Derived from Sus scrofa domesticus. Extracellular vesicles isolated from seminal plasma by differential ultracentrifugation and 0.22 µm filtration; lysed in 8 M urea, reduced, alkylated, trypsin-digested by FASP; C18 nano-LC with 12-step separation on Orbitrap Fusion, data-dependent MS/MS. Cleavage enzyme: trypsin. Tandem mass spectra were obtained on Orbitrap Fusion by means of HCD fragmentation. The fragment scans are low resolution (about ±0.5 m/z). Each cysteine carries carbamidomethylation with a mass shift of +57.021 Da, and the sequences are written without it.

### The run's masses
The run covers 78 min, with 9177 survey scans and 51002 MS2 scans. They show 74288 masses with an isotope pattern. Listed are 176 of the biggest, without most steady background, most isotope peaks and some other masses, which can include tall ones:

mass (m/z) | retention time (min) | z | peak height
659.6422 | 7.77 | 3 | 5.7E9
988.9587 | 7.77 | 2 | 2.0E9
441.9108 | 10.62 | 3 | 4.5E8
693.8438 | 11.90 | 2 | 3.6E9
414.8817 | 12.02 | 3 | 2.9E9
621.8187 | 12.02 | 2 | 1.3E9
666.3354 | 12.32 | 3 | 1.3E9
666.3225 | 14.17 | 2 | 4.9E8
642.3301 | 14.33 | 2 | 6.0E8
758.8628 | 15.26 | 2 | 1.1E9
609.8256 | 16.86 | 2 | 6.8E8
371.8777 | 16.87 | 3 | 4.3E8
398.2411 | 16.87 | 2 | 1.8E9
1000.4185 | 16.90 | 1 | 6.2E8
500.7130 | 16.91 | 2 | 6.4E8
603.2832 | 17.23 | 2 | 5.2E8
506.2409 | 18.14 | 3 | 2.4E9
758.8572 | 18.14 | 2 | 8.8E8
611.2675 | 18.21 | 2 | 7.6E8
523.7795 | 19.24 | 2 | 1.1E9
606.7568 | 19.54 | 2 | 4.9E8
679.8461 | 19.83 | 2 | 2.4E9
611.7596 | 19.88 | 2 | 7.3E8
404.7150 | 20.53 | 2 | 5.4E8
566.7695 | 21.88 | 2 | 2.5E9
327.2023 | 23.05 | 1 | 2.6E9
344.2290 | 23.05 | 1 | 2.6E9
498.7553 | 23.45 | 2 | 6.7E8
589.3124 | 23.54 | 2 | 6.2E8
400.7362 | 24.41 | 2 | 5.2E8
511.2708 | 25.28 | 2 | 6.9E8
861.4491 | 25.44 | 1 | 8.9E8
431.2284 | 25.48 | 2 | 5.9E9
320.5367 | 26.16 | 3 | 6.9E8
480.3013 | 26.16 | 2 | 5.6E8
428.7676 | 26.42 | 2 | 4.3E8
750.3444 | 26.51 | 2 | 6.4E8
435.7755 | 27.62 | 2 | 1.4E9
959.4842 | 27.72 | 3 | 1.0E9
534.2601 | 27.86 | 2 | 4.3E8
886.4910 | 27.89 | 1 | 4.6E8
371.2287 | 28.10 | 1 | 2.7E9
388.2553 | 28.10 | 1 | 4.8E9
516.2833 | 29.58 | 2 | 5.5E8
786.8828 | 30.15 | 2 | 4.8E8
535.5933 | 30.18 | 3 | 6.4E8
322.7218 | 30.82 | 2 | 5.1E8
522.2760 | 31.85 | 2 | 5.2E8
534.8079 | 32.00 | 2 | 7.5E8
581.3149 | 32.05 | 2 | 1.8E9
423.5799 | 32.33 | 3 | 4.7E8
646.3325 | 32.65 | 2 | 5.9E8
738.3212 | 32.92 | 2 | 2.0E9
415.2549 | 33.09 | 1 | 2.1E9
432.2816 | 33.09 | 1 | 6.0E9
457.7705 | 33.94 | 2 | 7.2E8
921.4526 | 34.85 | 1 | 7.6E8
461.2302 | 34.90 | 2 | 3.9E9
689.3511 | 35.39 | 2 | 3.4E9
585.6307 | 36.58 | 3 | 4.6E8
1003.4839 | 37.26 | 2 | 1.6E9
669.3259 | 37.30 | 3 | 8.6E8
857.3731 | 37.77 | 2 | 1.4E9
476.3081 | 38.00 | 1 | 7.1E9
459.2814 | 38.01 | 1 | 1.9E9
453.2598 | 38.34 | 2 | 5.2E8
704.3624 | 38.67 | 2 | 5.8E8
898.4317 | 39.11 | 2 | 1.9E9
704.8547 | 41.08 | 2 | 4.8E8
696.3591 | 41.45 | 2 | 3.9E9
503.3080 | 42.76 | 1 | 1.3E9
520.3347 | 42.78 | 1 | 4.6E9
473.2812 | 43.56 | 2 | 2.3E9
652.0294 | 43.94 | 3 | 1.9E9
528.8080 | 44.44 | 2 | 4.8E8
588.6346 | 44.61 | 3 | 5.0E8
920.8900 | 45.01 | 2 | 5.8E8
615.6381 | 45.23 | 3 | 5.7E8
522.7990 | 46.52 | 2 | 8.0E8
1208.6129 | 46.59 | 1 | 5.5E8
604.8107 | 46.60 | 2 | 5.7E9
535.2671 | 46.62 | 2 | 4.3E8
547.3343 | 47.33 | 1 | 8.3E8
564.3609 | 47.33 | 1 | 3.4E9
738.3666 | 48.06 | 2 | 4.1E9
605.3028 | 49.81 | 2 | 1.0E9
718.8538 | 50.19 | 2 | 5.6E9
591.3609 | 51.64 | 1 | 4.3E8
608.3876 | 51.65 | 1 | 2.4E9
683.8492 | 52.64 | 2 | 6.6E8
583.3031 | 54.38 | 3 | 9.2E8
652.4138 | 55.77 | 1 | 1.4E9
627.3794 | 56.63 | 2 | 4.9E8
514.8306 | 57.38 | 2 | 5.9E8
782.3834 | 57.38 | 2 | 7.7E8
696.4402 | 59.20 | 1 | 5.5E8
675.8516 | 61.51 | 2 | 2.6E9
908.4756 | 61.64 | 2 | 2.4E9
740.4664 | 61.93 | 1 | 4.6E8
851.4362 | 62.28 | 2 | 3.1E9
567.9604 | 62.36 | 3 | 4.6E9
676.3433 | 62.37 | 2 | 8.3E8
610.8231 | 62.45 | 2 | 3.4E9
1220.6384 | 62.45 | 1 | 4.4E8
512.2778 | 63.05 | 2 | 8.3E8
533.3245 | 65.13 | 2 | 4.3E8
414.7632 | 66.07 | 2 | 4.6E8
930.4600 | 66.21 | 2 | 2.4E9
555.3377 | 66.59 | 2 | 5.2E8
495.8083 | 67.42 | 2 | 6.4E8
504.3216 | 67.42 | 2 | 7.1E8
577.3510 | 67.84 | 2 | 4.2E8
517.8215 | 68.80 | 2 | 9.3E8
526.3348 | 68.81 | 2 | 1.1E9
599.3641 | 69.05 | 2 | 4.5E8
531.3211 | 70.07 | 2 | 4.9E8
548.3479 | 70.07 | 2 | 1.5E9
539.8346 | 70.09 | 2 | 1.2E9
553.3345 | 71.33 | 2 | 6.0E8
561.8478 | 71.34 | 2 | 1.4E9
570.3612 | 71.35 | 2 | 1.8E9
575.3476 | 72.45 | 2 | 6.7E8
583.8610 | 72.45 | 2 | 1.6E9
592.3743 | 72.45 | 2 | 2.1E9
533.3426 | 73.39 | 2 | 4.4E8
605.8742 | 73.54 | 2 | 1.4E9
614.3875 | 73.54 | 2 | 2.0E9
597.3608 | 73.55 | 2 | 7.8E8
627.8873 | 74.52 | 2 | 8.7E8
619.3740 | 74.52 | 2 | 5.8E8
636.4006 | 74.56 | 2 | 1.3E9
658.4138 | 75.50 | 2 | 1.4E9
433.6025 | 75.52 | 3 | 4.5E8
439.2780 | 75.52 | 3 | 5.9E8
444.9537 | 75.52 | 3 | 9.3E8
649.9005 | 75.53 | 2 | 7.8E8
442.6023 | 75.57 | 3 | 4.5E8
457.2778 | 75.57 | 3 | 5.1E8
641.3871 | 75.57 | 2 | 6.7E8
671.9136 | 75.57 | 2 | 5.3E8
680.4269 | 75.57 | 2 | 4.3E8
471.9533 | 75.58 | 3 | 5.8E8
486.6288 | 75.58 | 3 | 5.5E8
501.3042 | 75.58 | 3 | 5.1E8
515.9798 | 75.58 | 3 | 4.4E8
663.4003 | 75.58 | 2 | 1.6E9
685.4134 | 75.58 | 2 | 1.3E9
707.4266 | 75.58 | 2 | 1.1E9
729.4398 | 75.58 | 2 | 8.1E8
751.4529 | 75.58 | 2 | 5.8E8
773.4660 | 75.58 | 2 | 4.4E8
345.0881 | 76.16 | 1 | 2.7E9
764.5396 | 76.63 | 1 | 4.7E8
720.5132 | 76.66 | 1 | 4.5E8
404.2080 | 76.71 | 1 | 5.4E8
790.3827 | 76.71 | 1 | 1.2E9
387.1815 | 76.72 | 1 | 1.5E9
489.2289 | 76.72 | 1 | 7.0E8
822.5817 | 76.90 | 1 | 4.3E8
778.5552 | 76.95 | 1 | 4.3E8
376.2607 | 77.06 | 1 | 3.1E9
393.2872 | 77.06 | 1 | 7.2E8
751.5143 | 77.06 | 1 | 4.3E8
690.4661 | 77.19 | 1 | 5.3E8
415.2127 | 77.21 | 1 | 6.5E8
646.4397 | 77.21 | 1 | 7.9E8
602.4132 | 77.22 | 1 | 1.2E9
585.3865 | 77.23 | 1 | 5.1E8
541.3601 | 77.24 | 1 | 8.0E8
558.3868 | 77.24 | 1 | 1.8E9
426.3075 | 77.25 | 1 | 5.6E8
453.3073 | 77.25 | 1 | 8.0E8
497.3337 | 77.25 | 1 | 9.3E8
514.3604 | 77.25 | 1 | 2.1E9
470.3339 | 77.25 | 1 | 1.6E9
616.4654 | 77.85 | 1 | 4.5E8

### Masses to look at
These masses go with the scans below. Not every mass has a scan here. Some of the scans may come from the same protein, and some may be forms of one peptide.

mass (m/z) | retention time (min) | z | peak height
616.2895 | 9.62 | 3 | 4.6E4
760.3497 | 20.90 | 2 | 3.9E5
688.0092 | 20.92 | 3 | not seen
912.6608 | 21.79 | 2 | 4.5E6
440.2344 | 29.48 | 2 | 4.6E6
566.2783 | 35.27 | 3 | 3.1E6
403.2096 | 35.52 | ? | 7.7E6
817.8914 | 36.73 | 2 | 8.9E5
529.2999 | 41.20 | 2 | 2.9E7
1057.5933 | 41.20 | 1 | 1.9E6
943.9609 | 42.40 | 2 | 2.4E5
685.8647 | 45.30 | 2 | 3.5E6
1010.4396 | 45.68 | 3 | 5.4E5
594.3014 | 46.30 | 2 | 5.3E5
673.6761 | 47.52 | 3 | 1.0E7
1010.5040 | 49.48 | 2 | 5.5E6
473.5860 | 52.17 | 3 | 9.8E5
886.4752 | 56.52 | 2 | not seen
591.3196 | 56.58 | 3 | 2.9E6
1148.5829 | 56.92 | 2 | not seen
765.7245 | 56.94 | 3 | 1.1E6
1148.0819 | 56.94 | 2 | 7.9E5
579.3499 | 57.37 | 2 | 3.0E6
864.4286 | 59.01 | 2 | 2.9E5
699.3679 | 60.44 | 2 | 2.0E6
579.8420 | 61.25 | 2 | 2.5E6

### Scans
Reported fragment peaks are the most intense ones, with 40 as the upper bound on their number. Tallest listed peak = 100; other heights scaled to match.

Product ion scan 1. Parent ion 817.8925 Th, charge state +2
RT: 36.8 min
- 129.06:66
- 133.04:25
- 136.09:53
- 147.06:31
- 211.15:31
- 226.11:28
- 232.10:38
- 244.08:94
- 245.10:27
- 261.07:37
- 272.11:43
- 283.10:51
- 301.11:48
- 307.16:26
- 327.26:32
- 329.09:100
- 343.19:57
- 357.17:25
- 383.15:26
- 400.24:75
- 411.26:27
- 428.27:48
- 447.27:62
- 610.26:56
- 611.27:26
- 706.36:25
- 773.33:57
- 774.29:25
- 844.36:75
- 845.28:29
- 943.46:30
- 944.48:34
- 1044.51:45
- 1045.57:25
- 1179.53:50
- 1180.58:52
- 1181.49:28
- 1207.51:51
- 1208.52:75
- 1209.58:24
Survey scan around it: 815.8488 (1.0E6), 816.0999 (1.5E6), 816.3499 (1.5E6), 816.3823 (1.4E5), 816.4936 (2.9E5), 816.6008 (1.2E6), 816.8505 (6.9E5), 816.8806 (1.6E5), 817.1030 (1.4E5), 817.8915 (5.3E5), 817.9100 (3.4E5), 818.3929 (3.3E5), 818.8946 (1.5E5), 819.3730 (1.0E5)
Annotation: 147.06 y1 +K | 261.07 y2 +N | 447.27 y4 +GE | 610.26 y5 +Y | 773.33 y6 +Y | 844.36 y7 +A | 943.46 y8 +V | 1044.51 y9 +T | 1207.51 y10 +Y | 272.11 b3 +VGD | 329.09 b4 +G | 428.27 b5 +V | 129.06 a2 | 244.08 a3 | 301.11 a4 | 400.24 a5 | 136.09 imm. Y | 611.27 y5 isotope | 774.29 y6 isotope | 845.28 y7 isotope | 1045.57 y9 isotope
Proposed peptide: VGDGVYTVAYYGENK, secure, 99%
From: Salivary lipocalin (SAL1, P81608)

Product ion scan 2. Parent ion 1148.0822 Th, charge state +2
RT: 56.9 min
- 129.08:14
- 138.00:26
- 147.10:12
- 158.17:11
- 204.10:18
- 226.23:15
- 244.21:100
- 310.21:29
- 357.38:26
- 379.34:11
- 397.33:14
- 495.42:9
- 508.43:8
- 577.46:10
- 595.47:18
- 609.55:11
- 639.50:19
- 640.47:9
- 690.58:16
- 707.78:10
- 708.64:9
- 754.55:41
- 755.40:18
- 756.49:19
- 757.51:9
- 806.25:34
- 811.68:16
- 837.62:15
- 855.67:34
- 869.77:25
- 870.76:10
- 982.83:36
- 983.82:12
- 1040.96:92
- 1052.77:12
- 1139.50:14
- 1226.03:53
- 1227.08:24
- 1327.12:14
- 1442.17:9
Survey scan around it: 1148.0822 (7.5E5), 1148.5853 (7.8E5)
Annotation: 147.10 y1 +K | 244.21 y2 +P | 357.38 y3 +I | 1226.03 y11 | 1327.12 y12 +T | 1442.17 y13 +D | 1040.96 y19 2+ | 226.23 y2-H2O | 508.43 b5-NH3 | 595.47 b6-NH3 | 837.62 b8-NH3 | 1052.77 b10-H2O | 1139.50 precursor-H2O 2+ | 1227.08 y11 isotope
Proposed peptide: QSPPDSLEDTPPATQNFIIPK, probable, 90%
From: Serine/threonine-protein phosphatase 2A activator (A0A8D1YGK8)

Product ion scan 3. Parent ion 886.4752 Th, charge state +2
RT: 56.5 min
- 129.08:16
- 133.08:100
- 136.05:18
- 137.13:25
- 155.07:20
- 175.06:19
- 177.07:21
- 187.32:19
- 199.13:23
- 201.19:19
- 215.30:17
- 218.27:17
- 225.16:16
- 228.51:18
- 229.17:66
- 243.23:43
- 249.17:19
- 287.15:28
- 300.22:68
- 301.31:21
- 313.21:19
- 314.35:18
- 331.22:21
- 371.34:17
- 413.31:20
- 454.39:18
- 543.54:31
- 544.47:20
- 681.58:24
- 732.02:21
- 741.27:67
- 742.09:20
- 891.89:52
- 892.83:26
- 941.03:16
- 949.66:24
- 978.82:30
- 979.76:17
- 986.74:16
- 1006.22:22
Annotation: 218.27 y2 +AK | 454.39 y4 +HV | 681.58 y6 +IN | 891.89 y8 +PI | 413.31 b4-H2O | 978.82 y9 or b9 | 892.83 y8 isotope
Proposed peptide: LYGPTN(+0.98)FSPIINHVAK, outside chance, 35%; else LYGPTNFSPIIN(+0.98)HVAK, outside chance, 10%
From: Copine-3 (WWP1, A0A8D1GC38), if the peptide is right

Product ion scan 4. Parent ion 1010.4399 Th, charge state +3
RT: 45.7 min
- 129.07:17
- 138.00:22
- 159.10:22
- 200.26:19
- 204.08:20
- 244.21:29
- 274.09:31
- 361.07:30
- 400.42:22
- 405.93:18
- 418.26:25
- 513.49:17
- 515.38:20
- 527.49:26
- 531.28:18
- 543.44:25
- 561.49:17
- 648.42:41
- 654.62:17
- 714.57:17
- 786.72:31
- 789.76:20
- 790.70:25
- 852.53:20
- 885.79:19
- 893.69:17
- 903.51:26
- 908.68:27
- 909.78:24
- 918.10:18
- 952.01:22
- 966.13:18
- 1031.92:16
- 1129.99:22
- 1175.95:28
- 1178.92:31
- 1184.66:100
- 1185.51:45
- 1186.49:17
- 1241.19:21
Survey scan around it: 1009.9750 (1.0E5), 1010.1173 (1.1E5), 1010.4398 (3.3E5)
Annotation: 543.44 y4 | 654.62 y11 2+ | 918.10 y16 2+ | 1178.92 b22 2+ | 418.26 b4-H2O | 531.28 b5-H2O | 852.53 b16-H2O 2+ | 903.51 y7 or b9
Proposed peptide: CSSTLLPGSYQDGPEEGTFVCAEHCAR as its M+1 isotope, uncertain, 55%
From: MICAL-like protein 1 (A0A8D1GBN5), if the peptide is right

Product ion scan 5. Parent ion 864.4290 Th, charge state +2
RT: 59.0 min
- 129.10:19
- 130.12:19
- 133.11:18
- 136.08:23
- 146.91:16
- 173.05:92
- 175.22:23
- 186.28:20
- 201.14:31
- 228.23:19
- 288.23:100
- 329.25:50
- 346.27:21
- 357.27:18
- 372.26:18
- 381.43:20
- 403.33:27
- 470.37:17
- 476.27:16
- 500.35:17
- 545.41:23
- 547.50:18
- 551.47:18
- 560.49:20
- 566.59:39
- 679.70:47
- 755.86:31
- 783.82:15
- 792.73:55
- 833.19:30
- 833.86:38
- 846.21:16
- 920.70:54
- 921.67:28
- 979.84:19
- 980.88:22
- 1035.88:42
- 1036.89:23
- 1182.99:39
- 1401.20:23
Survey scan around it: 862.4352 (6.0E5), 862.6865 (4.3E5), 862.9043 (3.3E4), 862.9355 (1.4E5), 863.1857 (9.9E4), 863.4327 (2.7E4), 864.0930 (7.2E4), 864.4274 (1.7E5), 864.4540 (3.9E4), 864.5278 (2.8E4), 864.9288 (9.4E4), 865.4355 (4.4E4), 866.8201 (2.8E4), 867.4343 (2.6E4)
Annotation: 175.22 y1 +R | 288.23 y2 +I | 403.33 y3 +D | 566.59 y4 +Y | 679.70 y5 +L | 792.73 y6 +L | 920.70 y7 +Q | 1035.88 y8 +N(+0.98) | 1182.99 y9 +F | 201.14 b2 +TV | 329.25 b3 +Q | 173.05 a2 | 136.08 imm. Y | 921.67 y7 isotope | 1036.89 y8 isotope
Proposed peptide: TVQGCFN(+0.98)QLLYDIR, probable, 85%; else TVQGCFNQ(+0.98)LLYDIR, outside chance, 15%
From: Tetraspanin-1 (A0A8D1JIX7)

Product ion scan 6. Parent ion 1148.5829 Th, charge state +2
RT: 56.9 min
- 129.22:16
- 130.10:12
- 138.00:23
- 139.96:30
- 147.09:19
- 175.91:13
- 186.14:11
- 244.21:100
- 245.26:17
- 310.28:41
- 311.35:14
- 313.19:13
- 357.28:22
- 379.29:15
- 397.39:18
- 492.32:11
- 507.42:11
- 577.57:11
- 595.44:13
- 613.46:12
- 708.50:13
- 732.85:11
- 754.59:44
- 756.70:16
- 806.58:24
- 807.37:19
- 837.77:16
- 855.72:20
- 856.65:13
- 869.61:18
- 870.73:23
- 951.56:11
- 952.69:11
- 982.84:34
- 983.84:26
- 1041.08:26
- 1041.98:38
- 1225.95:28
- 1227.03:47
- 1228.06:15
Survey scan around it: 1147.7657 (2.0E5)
Annotation: 147.09 y1 +K | 244.21 y2 +P | 357.28 y3 +I | 1225.95 y11 | 613.46 y11 2+ | 313.19 b3 +QSP | 129.22 y1-H2O | 507.42 b5-H2O | 595.44 b6-NH3 | 708.50 b7-NH3 | 951.56 b9-H2O
Proposed peptide: QSPPDSLEDTPPATQNFIIPK as its M+1 isotope, probable, 85%
From: Serine/threonine-protein phosphatase 2A activator (A0A8D1YGK8)

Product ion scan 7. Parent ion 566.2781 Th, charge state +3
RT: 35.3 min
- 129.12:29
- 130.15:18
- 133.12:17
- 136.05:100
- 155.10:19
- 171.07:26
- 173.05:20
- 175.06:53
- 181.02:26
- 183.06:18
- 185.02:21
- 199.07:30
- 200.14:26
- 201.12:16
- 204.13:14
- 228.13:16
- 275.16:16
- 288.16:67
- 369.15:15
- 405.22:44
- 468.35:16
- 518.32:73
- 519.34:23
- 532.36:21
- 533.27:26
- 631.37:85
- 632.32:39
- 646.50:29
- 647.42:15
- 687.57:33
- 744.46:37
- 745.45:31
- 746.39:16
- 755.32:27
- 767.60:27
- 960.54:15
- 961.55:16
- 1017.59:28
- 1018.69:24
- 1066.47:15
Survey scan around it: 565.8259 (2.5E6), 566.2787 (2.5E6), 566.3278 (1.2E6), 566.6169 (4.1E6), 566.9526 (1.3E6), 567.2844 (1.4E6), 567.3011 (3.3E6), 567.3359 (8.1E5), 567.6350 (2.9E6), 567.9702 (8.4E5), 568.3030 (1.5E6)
Annotation: 175.06 y1 +R | 405.22 y3 +TE | 518.32 y4 +I | 631.37 y5 +L | 744.46 y6 +L | 687.57 y11 2+ | 767.60 y12 2+ +C | 755.32 b5 | 1066.47 b8 +PTL | 468.35 b7-H2O 2+ | 136.05 imm. Y | 519.34 y4 isotope | 632.32 y5 isotope
Proposed peptide: YCCRDPTLLITER, secure, 99%
From: Shisa N-terminal domain-containing protein (A0A4X1SEB7)

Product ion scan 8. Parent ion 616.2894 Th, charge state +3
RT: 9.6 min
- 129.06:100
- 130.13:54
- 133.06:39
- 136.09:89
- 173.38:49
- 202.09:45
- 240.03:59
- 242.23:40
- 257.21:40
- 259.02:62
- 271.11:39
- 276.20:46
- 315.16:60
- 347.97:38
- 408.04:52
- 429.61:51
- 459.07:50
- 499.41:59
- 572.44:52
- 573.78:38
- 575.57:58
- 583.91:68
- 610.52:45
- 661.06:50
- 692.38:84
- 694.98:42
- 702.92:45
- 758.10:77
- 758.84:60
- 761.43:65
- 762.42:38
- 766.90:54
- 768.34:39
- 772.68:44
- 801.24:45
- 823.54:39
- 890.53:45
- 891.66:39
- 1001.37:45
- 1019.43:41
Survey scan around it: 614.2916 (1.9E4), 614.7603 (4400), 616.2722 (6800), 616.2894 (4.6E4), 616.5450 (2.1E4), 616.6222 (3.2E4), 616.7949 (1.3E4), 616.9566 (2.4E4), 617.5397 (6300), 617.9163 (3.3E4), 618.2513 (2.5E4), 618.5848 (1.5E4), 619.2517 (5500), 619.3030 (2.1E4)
Annotation: 761.43 y6 | 890.53 y7 +E | 1019.43 y8 +E | 702.92 y11 2+ +EQQ | 766.90 y12 2+ +Q | 823.54 y13 2+ +L | 202.09 b2 +NS | 315.16 b3 +L | 572.44 b5 +QE | 129.06 y1-H2O | 610.52 precursor-H2O 3+ | 762.42 y6 isotope
Proposed peptide: NSLQEQQEEEEEARK, secure, 99%
From: Myosin-10 (A0A480HB69)

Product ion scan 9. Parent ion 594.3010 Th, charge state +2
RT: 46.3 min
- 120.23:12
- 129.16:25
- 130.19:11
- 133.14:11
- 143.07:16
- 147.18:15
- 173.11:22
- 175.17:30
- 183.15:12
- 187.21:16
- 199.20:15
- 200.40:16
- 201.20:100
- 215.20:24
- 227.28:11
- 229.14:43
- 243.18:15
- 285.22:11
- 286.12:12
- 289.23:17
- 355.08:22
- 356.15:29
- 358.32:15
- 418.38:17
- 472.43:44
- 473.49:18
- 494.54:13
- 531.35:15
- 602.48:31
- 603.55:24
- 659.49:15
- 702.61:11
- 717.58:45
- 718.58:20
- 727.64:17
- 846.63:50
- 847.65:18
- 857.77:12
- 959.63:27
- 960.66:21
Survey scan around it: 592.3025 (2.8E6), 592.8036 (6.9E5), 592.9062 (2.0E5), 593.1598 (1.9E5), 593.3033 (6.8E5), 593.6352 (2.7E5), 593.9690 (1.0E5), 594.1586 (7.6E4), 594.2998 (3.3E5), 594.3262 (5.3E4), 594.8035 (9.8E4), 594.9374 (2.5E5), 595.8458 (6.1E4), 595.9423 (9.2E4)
Annotation: 175.17 y1 +R | 289.23 y2 +N | 418.38 y3 +E | 531.35 y4 +I | 602.48 y5 +A | 717.58 y6 +D | 846.63 y7 +E | 959.63 y8 +L | 229.14 b2 +DI | 201.20 a2 | 718.58 y6 isotope | 847.65 y7 isotope | 960.66 y8 isotope
Proposed peptide: DILEDAIENR, secure, 99%
From: Pre-mRNA processing factor 38B (A0A8D1A1Q0)

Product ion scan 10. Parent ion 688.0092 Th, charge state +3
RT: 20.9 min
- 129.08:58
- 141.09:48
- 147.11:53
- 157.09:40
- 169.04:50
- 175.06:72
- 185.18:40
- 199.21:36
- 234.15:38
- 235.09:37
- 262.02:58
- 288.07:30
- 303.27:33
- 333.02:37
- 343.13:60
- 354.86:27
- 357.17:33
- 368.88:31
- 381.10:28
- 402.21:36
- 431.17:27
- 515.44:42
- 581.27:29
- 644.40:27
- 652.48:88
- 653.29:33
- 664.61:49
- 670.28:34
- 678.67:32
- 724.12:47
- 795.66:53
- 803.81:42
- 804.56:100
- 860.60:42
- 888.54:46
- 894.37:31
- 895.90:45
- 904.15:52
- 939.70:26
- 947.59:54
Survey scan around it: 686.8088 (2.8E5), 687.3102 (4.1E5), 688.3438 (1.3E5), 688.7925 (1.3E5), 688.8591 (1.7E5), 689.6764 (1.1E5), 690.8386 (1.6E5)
Annotation: 175.06 y1 +R | 303.27 y2 +Q | 402.21 y3 +V | 515.44 y4 +L | 652.48 y5 +H | 888.54 y7 +HV | 724.12 y12 2+ | 803.81 y13 2+ +C | 860.60 y14 2+ +I | 904.15 y15 2+ +S | 947.59 y16 2+ +S | 664.61 y17 3+ +P | 169.04 b2 +AP | 343.13 b4 +SS | 157.09 y1-H2O | 644.40 y10-NH3 2+ | 581.27 b16-H2O 3+ | 141.09 a2 | 653.29 y5 isotope
Proposed peptide: APSSICAACQQHVHLVQR, secure, 99%
From: MICAL-like protein 1 (A0A8D1GBN5)

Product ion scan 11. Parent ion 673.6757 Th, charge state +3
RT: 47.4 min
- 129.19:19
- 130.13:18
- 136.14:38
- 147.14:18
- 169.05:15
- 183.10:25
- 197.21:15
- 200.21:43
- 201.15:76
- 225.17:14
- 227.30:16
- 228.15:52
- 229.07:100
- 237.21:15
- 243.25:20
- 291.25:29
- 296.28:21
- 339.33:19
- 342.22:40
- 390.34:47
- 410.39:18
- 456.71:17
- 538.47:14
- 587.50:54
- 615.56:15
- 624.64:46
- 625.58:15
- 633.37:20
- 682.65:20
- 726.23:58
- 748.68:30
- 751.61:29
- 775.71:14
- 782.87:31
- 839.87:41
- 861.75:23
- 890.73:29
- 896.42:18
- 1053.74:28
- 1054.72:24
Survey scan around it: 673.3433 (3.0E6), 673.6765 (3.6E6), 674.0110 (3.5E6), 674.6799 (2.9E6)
Annotation: 147.14 y1 +K | 291.25 y3 +GS | 390.34 y4 +V | 633.37 y6 +KD | 861.75 y8 +LD | 682.65 y12 2+ | 726.23 y13 2+ +S | 782.87 y14 2+ +I | 839.87 y15 2+ +N | 896.42 y16 2+ +L | 229.07 b2 +VE | 342.22 b3 +L | 129.19 y1-H2O | 615.56 y6-H2O | 201.15 a2
Proposed peptide: VELNISCDNLLDKDVGSK, secure, 99%
From: Copine-3 (WWP1, A0A8D1GC38)

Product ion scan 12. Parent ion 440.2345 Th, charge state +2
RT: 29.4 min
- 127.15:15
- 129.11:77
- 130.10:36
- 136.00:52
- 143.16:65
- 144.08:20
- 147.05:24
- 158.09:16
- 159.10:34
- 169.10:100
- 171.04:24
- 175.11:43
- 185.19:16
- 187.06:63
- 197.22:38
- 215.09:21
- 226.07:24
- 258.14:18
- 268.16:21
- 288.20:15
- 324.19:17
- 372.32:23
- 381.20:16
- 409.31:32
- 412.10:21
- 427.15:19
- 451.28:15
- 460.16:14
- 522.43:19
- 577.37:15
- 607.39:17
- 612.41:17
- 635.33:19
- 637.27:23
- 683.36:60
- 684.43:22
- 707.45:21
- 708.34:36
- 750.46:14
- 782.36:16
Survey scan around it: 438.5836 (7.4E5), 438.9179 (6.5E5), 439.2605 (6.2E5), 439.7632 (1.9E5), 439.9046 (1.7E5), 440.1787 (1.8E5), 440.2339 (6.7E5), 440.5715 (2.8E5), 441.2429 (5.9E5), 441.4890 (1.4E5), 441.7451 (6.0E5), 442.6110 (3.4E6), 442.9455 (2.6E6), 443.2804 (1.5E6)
Annotation: 175.11 y1 +R | 409.31 y3 +YA | 750.46 y6 +VIE | 158.09 y1-NH3 | 324.19 b3-H2O | 136.00 imm. Y
Proposed peptide: EVIEYAR, outside chance, 35%; else ELEVAYR, outside chance, 25%
From: Beta-hexosaminidase (A0A4X1TFS8), if the peptide is right

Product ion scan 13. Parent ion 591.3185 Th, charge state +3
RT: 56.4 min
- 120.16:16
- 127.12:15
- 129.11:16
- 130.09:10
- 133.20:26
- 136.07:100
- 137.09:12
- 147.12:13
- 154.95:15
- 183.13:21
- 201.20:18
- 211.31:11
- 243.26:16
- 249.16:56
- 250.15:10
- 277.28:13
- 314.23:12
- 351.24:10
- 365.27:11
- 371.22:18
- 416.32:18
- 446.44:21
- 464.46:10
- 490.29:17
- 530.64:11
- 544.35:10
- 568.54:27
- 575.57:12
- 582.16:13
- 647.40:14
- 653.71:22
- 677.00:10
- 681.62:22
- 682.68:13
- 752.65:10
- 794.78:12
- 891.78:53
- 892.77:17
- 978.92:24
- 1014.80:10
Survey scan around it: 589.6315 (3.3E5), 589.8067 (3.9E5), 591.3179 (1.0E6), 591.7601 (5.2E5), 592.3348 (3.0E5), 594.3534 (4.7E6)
Annotation: 147.12 y1 +K | 568.54 y5 | 681.62 y6 +I | 794.78 y7 +I | 891.78 y8 +P | 446.44 y8 2+ | 277.28 b2 +LY | 647.40 b6 | 249.16 a2 | 120.16 imm. F | 136.07 imm. Y | 682.68 y6 isotope | 892.77 y8 isotope
Proposed peptide: LYGPTN(+0.98)FSPIINHVAK, probable, 90%
From: Copine-3 (WWP1, A0A8D1GC38)

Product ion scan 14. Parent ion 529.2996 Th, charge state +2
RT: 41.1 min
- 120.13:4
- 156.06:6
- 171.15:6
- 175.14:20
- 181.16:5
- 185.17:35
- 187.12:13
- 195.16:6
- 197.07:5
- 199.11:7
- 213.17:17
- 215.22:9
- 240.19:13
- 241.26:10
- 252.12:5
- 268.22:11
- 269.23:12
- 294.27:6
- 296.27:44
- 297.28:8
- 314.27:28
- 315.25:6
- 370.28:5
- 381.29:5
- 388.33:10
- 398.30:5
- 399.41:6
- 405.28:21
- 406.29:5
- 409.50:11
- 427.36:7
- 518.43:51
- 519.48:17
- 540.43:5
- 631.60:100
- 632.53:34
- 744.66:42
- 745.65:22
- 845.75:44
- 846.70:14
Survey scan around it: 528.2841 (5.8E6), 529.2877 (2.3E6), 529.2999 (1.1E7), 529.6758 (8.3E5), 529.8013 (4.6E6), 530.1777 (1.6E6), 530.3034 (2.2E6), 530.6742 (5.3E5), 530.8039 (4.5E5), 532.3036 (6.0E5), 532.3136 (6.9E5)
Compared with scan 7, this peptide measures about 639.23 Da lighter. Shared peaks include scan 7's y1, y3, y4, y5 and y6. Shifted by that mass: scan 7's b8 to 427.36 (b4 here).
Annotation: 175.14 y1 +R | 405.28 y3 +TE | 518.43 y4 +I | 631.60 y5 +L | 744.66 y6 +L | 845.75 y7 +T | 213.17 b2 +DP | 314.27 b3 +T | 427.36 b4 +L | 540.43 b5 +L | 388.33 y3-NH3 | 195.16 b2-H2O | 296.27 b3-H2O | 409.50 b4-H2O | 185.17 a2 | 399.41 a4 | 406.29 y3 isotope | 519.48 y4 isotope | 632.53 y5 isotope | 745.65 y6 isotope | 846.70 y7 isotope
Proposed peptide: DPTLLITER, secure, 99%
From: Shisa N-terminal domain-containing protein (A0A4X1SEB7)

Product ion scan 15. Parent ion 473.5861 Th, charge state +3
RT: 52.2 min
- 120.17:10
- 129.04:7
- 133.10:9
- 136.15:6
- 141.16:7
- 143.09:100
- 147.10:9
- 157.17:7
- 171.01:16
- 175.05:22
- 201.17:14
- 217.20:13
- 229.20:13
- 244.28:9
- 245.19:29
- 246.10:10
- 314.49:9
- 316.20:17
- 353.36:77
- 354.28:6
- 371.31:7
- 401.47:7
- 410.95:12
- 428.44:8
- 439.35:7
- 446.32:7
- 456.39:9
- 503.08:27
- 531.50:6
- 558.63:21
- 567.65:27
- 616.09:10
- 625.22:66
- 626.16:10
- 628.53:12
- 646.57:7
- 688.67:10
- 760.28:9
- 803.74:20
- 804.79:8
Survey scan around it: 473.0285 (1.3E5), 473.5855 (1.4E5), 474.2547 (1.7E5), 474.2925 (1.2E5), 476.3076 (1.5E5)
Annotation: 175.05 y1 +R | 353.36 y5 2+ | 410.95 y6 2+ +D | 503.08 y8 2+ +AI | 567.65 y9 2+ +E | 625.22 y10 2+ +D | 171.01 b2 +GL | 143.09 a2 | 120.17 imm. F
Proposed peptide: GLDEAIDFINRR, secure, 99%
From: Aldehyde dehydrogenase (A0A480KA98)

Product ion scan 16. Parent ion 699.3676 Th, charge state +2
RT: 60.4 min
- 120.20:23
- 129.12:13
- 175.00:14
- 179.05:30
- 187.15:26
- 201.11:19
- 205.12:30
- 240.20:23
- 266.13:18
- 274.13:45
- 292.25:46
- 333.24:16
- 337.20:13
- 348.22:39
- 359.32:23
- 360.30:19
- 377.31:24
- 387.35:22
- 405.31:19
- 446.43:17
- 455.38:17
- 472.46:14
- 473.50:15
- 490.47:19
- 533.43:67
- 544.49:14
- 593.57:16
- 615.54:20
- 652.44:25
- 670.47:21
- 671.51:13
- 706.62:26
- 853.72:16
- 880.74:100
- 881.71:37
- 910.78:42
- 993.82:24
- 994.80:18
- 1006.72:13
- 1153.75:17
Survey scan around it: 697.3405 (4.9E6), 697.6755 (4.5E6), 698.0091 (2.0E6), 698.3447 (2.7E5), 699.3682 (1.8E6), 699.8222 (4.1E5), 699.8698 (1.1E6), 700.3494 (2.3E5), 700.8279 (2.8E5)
Annotation: 179.05 y1 +C | 266.13 y2 +S | 337.20 y3 +A | 533.43 y5 +PV | 670.47 y6 +H | 880.74 y8 +PI | 993.82 y9 +L | 205.12 b2 +FG | 292.25 b3 +S | 405.31 b4 +L | 615.54 b6 +LP | 652.44 y6-H2O | 187.15 b2-H2O | 274.13 b3-H2O | 387.35 b4-H2O | 377.31 a4 | 490.47 a5 | 881.71 y8 isotope | 994.80 y9 isotope
Proposed peptide: FGSLLPIHPVASC, secure, 99%
From: Serine/threonine-protein phosphatase 2A activator (A0A8D1YGK8)

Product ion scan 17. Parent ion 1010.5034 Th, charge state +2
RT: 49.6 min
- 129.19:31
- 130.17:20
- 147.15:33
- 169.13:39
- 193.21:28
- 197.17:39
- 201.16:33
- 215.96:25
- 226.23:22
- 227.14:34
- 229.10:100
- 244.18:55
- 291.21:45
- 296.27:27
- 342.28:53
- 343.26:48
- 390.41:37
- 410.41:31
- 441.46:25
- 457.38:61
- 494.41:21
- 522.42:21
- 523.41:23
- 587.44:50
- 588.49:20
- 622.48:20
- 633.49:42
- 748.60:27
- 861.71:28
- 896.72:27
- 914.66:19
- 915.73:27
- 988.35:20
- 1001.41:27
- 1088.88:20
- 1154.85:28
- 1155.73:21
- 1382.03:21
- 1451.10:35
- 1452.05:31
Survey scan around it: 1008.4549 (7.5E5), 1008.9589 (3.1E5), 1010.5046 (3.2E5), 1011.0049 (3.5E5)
Against scan 11, the neutral mass is about 0.99 Da heavier. Shared peaks include that scan's b2, b3, y1, y3, y4, y6, y8 and y16 2+.
Annotation: 147.15 y1 +K | 291.21 y3 +GS | 390.41 y4 +V | 633.49 y6 +KD | 748.60 y7 +D | 861.71 y8 +L | 1088.88 y10 +NL | 1451.10 y13 +SCD | 896.72 y16 2+ +LN(+0.98)I | 229.10 b2 +VE | 342.28 b3 +L | 457.38 b4 +N(+0.98) | 129.19 y1-H2O | 914.66 b8-H2O | 915.73 b8-NH3 | 201.16 a2 | 1001.41 precursor-H2O 2+ | 1452.05 y13 isotope
Proposed peptide: VELN(+0.98)ISCDNLLDKDVGSK, probable, 95%
From: Copine-3 (WWP1, A0A8D1GC38)

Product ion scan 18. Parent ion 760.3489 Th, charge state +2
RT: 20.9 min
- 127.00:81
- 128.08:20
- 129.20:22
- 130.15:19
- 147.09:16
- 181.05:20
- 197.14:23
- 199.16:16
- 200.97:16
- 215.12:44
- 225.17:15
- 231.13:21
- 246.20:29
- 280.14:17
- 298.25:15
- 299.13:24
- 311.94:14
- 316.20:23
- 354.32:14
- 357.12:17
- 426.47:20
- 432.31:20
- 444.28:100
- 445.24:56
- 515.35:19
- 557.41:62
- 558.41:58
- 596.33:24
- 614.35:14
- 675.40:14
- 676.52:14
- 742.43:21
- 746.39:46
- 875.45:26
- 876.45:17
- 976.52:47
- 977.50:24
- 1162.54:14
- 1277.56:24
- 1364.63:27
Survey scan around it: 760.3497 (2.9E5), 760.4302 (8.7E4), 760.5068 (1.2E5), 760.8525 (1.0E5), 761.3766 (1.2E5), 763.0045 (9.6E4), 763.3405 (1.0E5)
Annotation: 432.31 y4 | 675.40 y6 +NE | 746.39 y7 +A | 875.45 y8 +E | 976.52 y9 +T | 1162.54 y11 +DA | 1277.56 y12 +D | 515.35 y10-H2O 2+ | 225.17 b2-H2O | 215.12 a2 | 876.45 y8 isotope | 977.50 y9 isotope
Proposed peptide: ELDDATEANEGLSR, secure, 98%
From: Myosin-10 (A0A480HB69)

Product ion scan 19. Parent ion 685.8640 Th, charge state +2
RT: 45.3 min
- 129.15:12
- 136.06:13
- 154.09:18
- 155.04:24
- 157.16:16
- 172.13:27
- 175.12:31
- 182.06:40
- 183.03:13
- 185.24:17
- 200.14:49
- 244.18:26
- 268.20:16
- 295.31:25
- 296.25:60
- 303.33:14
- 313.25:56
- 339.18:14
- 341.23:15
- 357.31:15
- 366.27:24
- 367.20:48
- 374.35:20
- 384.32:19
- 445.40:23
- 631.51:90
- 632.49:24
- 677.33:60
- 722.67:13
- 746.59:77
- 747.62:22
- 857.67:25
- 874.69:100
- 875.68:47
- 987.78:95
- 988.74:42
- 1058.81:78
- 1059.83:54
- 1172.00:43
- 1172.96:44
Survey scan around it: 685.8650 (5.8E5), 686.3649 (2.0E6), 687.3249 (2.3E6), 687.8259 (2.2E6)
Annotation: 175.12 y1 +R | 303.33 y2 +Q | 374.35 y3 +A | 445.40 y4 +A | 631.51 y5 +W | 746.59 y6 +D | 874.69 y7 +Q | 987.78 y8 +L | 1058.81 y9 +A | 1172.00 y10 +L | 200.14 b2 +QA | 313.25 b3 +L | 384.32 b4 +A | 157.16 y1-H2O | 357.31 y3-NH3 | 857.67 y7-NH3 | 295.31 b3-H2O | 296.25 b3-NH3 | 366.27 b4-H2O | 722.67 b7-H2O | 172.13 a2 | 677.33 precursor-H2O 2+ | 632.49 y5 isotope | 747.62 y6 isotope | 875.68 y7 isotope | 988.74 y8 isotope | 1059.83 y9 isotope
Proposed peptide: QALALQDWAAQR, secure, 99%
From: non-specific serine/threonine protein kinase (A0A480Q390)

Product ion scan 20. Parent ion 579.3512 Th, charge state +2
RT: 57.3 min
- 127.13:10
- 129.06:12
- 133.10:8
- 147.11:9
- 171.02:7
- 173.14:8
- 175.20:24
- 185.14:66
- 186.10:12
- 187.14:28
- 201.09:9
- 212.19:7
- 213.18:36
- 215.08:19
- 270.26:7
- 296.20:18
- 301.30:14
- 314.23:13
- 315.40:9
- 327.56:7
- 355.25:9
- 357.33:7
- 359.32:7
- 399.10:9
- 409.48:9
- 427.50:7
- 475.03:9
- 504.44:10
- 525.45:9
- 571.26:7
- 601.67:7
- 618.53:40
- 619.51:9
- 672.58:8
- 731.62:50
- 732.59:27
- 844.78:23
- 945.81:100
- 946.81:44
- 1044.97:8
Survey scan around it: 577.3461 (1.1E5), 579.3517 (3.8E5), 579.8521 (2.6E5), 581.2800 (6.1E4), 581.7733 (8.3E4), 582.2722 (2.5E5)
Annotation: 175.20 y1 +R | 504.44 y4 +TLD | 618.53 y5 +N | 731.62 y6 +L | 844.78 y7 +L | 945.81 y8 +T | 1044.97 y9 +V | 213.18 b2 +LV | 314.23 b3 +T | 427.50 b4 +L | 357.33 y6-H2O 2+ | 296.20 b3-H2O | 409.48 b4-H2O | 185.14 a2 | 619.51 y5 isotope | 732.59 y6 isotope | 946.81 y8 isotope
Proposed peptide: LVTLLNTLDR, secure, 99%
From: Serine/threonine-protein phosphatase 2A activator (A0A8D1YGK8)

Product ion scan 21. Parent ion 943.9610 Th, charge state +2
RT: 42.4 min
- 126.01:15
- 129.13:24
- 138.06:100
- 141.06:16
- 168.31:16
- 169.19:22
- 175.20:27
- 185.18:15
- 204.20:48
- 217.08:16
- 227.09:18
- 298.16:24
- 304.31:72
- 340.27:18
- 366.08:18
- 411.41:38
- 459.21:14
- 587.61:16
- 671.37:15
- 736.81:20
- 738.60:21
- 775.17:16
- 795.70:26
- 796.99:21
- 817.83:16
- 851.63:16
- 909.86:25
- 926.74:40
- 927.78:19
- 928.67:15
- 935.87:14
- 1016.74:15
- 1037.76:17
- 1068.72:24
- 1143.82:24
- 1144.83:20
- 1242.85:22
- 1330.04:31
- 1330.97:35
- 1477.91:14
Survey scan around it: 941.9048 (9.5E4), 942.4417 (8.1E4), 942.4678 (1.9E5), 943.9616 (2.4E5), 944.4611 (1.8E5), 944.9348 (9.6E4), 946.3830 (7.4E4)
Annotation: 175.20 y1 +R | 304.31 y2 +E | 1143.82 y9 | 1242.85 y10 +V | 1330.04 y11 +S | 795.70 y13 2+ +LF | 169.19 b2 +AP | 298.16 b3 +E | 411.41 b4 +L | 141.06 a2 | 1068.72 a10 | 1144.83 y9 isotope
Proposed peptide: APELFSVQSHCVIDER, secure, 99%
From: non-specific serine/threonine protein kinase (A0A480Q390)

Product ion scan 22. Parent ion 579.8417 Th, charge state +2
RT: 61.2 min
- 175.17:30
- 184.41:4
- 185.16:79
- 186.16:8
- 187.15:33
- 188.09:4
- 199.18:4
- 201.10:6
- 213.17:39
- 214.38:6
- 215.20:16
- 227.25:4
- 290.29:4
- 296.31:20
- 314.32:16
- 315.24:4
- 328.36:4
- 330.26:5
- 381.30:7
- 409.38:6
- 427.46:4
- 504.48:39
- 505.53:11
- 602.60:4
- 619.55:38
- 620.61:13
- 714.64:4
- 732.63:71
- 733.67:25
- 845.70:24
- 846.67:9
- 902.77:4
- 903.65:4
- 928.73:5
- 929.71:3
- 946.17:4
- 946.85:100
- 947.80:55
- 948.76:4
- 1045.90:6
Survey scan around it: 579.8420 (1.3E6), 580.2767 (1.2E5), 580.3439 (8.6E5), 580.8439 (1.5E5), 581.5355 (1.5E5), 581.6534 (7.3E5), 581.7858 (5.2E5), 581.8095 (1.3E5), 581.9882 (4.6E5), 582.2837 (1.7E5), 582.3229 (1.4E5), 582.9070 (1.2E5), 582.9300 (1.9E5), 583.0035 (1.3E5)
Compared with scan 20, this peptide measures about 0.98 Da heavier. Recurring here: that scan's b2, b3, b4, y1 and y4.
Annotation: 175.17 y1 +R | 290.29 y2 +D | 504.48 y4 +TL | 619.55 y5 +N(+0.98) | 732.63 y6 +L | 845.70 y7 +L | 946.85 y8 +T | 1045.90 y9 +V | 213.17 b2 +LV | 314.32 b3 +T | 427.46 b4 +L | 602.60 y5-NH3 | 714.64 y6-H2O | 928.73 y8-H2O | 296.31 b3-H2O | 409.38 b4-H2O | 185.16 a2 | 505.53 y4 isotope | 620.61 y5 isotope | 733.67 y6 isotope | 846.67 y7 isotope | 947.80 y8 isotope
Proposed peptide: LVTLLN(+0.98)TLDR, secure, 98%
From: Serine/threonine-protein phosphatase 2A activator (A0A8D1YGK8)

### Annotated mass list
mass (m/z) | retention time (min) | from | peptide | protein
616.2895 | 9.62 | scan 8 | NSLQEQQEEEEEARK | Myosin-10 (A0A480HB69)
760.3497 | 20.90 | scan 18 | ELDDATEANEGLSR | Myosin-10 (A0A480HB69)
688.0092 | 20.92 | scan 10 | APSSICAACQQHVHLVQR | MICAL-like protein 1 (A0A8D1GBN5)
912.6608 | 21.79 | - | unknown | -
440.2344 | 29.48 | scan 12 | EVIEYAR (only a guess) | Beta-hexosaminidase (A0A4X1TFS8), if the peptide is right
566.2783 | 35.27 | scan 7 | YCCRDPTLLITER | Shisa N-terminal domain-containing protein (A0A4X1SEB7)
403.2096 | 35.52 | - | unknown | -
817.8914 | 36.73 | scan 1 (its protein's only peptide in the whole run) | VGDGVYTVAYYGENK | SAL1 (rests on one peptide)
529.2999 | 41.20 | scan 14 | DPTLLITER | Shisa N-terminal domain-containing protein (A0A4X1SEB7)
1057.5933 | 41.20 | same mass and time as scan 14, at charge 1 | DPTLLITER | Shisa N-terminal domain-containing protein (A0A4X1SEB7)
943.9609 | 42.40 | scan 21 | APELFSVQSHCVIDER | non-specific serine/threonine protein kinase (A0A480Q390)
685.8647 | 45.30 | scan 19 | QALALQDWAAQR | non-specific serine/threonine protein kinase (A0A480Q390)
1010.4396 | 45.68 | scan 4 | CSSTLLPGSYQDGPEEGTFVCAEHCAR as its M+1 isotope (uncertain) | MICAL-like protein 1 (A0A8D1GBN5), if the peptide is right
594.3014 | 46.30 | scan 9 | DILEDAIENR | Pre-mRNA processing factor 38B (A0A8D1A1Q0)
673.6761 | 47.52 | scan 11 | VELNISCDNLLDKDVGSK | WWP1
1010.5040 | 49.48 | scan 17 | VELN(+0.98)ISCDNLLDKDVGSK | WWP1
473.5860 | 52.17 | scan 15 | GLDEAIDFINRR | Aldehyde dehydrogenase (A0A480KA98)
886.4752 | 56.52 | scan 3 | LYGPTN(+0.98)FSPIINHVAK (only a guess) | WWP1, if the peptide is right
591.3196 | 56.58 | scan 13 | LYGPTN(+0.98)FSPIINHVAK | WWP1
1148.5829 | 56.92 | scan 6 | QSPPDSLEDTPPATQNFIIPK as its M+1 isotope | Serine/threonine-protein phosphatase 2A activator (A0A8D1YGK8)
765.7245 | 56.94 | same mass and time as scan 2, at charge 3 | QSPPDSLEDTPPATQNFIIPK | Serine/threonine-protein phosphatase 2A activator (A0A8D1YGK8)
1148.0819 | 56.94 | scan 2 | QSPPDSLEDTPPATQNFIIPK | Serine/threonine-protein phosphatase 2A activator (A0A8D1YGK8)
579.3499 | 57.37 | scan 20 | LVTLLNTLDR | Serine/threonine-protein phosphatase 2A activator (A0A8D1YGK8)
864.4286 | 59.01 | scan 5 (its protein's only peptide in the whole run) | TVQGCFN(+0.98)QLLYDIR (site uncertain) | Tetraspanin-1 (A0A8D1JIX7) (rests on one peptide)
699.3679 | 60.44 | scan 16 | FGSLLPIHPVASC | Serine/threonine-protein phosphatase 2A activator (A0A8D1YGK8)
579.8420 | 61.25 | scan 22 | LVTLLN(+0.98)TLDR | Serine/threonine-protein phosphatase 2A activator (A0A8D1YGK8)

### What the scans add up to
- Scans 2, 6, 16, 20 and 22: 3 peptides of Serine/threonine-protein phosphatase 2A activator (A0A8D1YGK8). These scans cover residues 53-73, 94-103 and 328-340 of its 340 residues.
- Scans 7 and 14: 2 peptides of Shisa N-terminal domain-containing protein (A0A4X1SEB7). These scans cover residues 243-255 of its 379 residues.
- Scans 8 and 18: 2 peptides of Myosin-10 (A0A480HB69). These scans cover residues 1339-1353 and 1899-1912 of its 2044 residues.
- Scans 11, 13 and 17: 2 peptides of Copine-3 (WWP1, A0A8D1GC38). These scans cover residues 47-64 and 429-444 of its 571 residues. Scan 3 may belong here too.
- Scans 19 and 21: 2 peptides of non-specific serine/threonine protein kinase (A0A480Q390). These scans cover residues 239-250 and 257-272 of its 362 residues.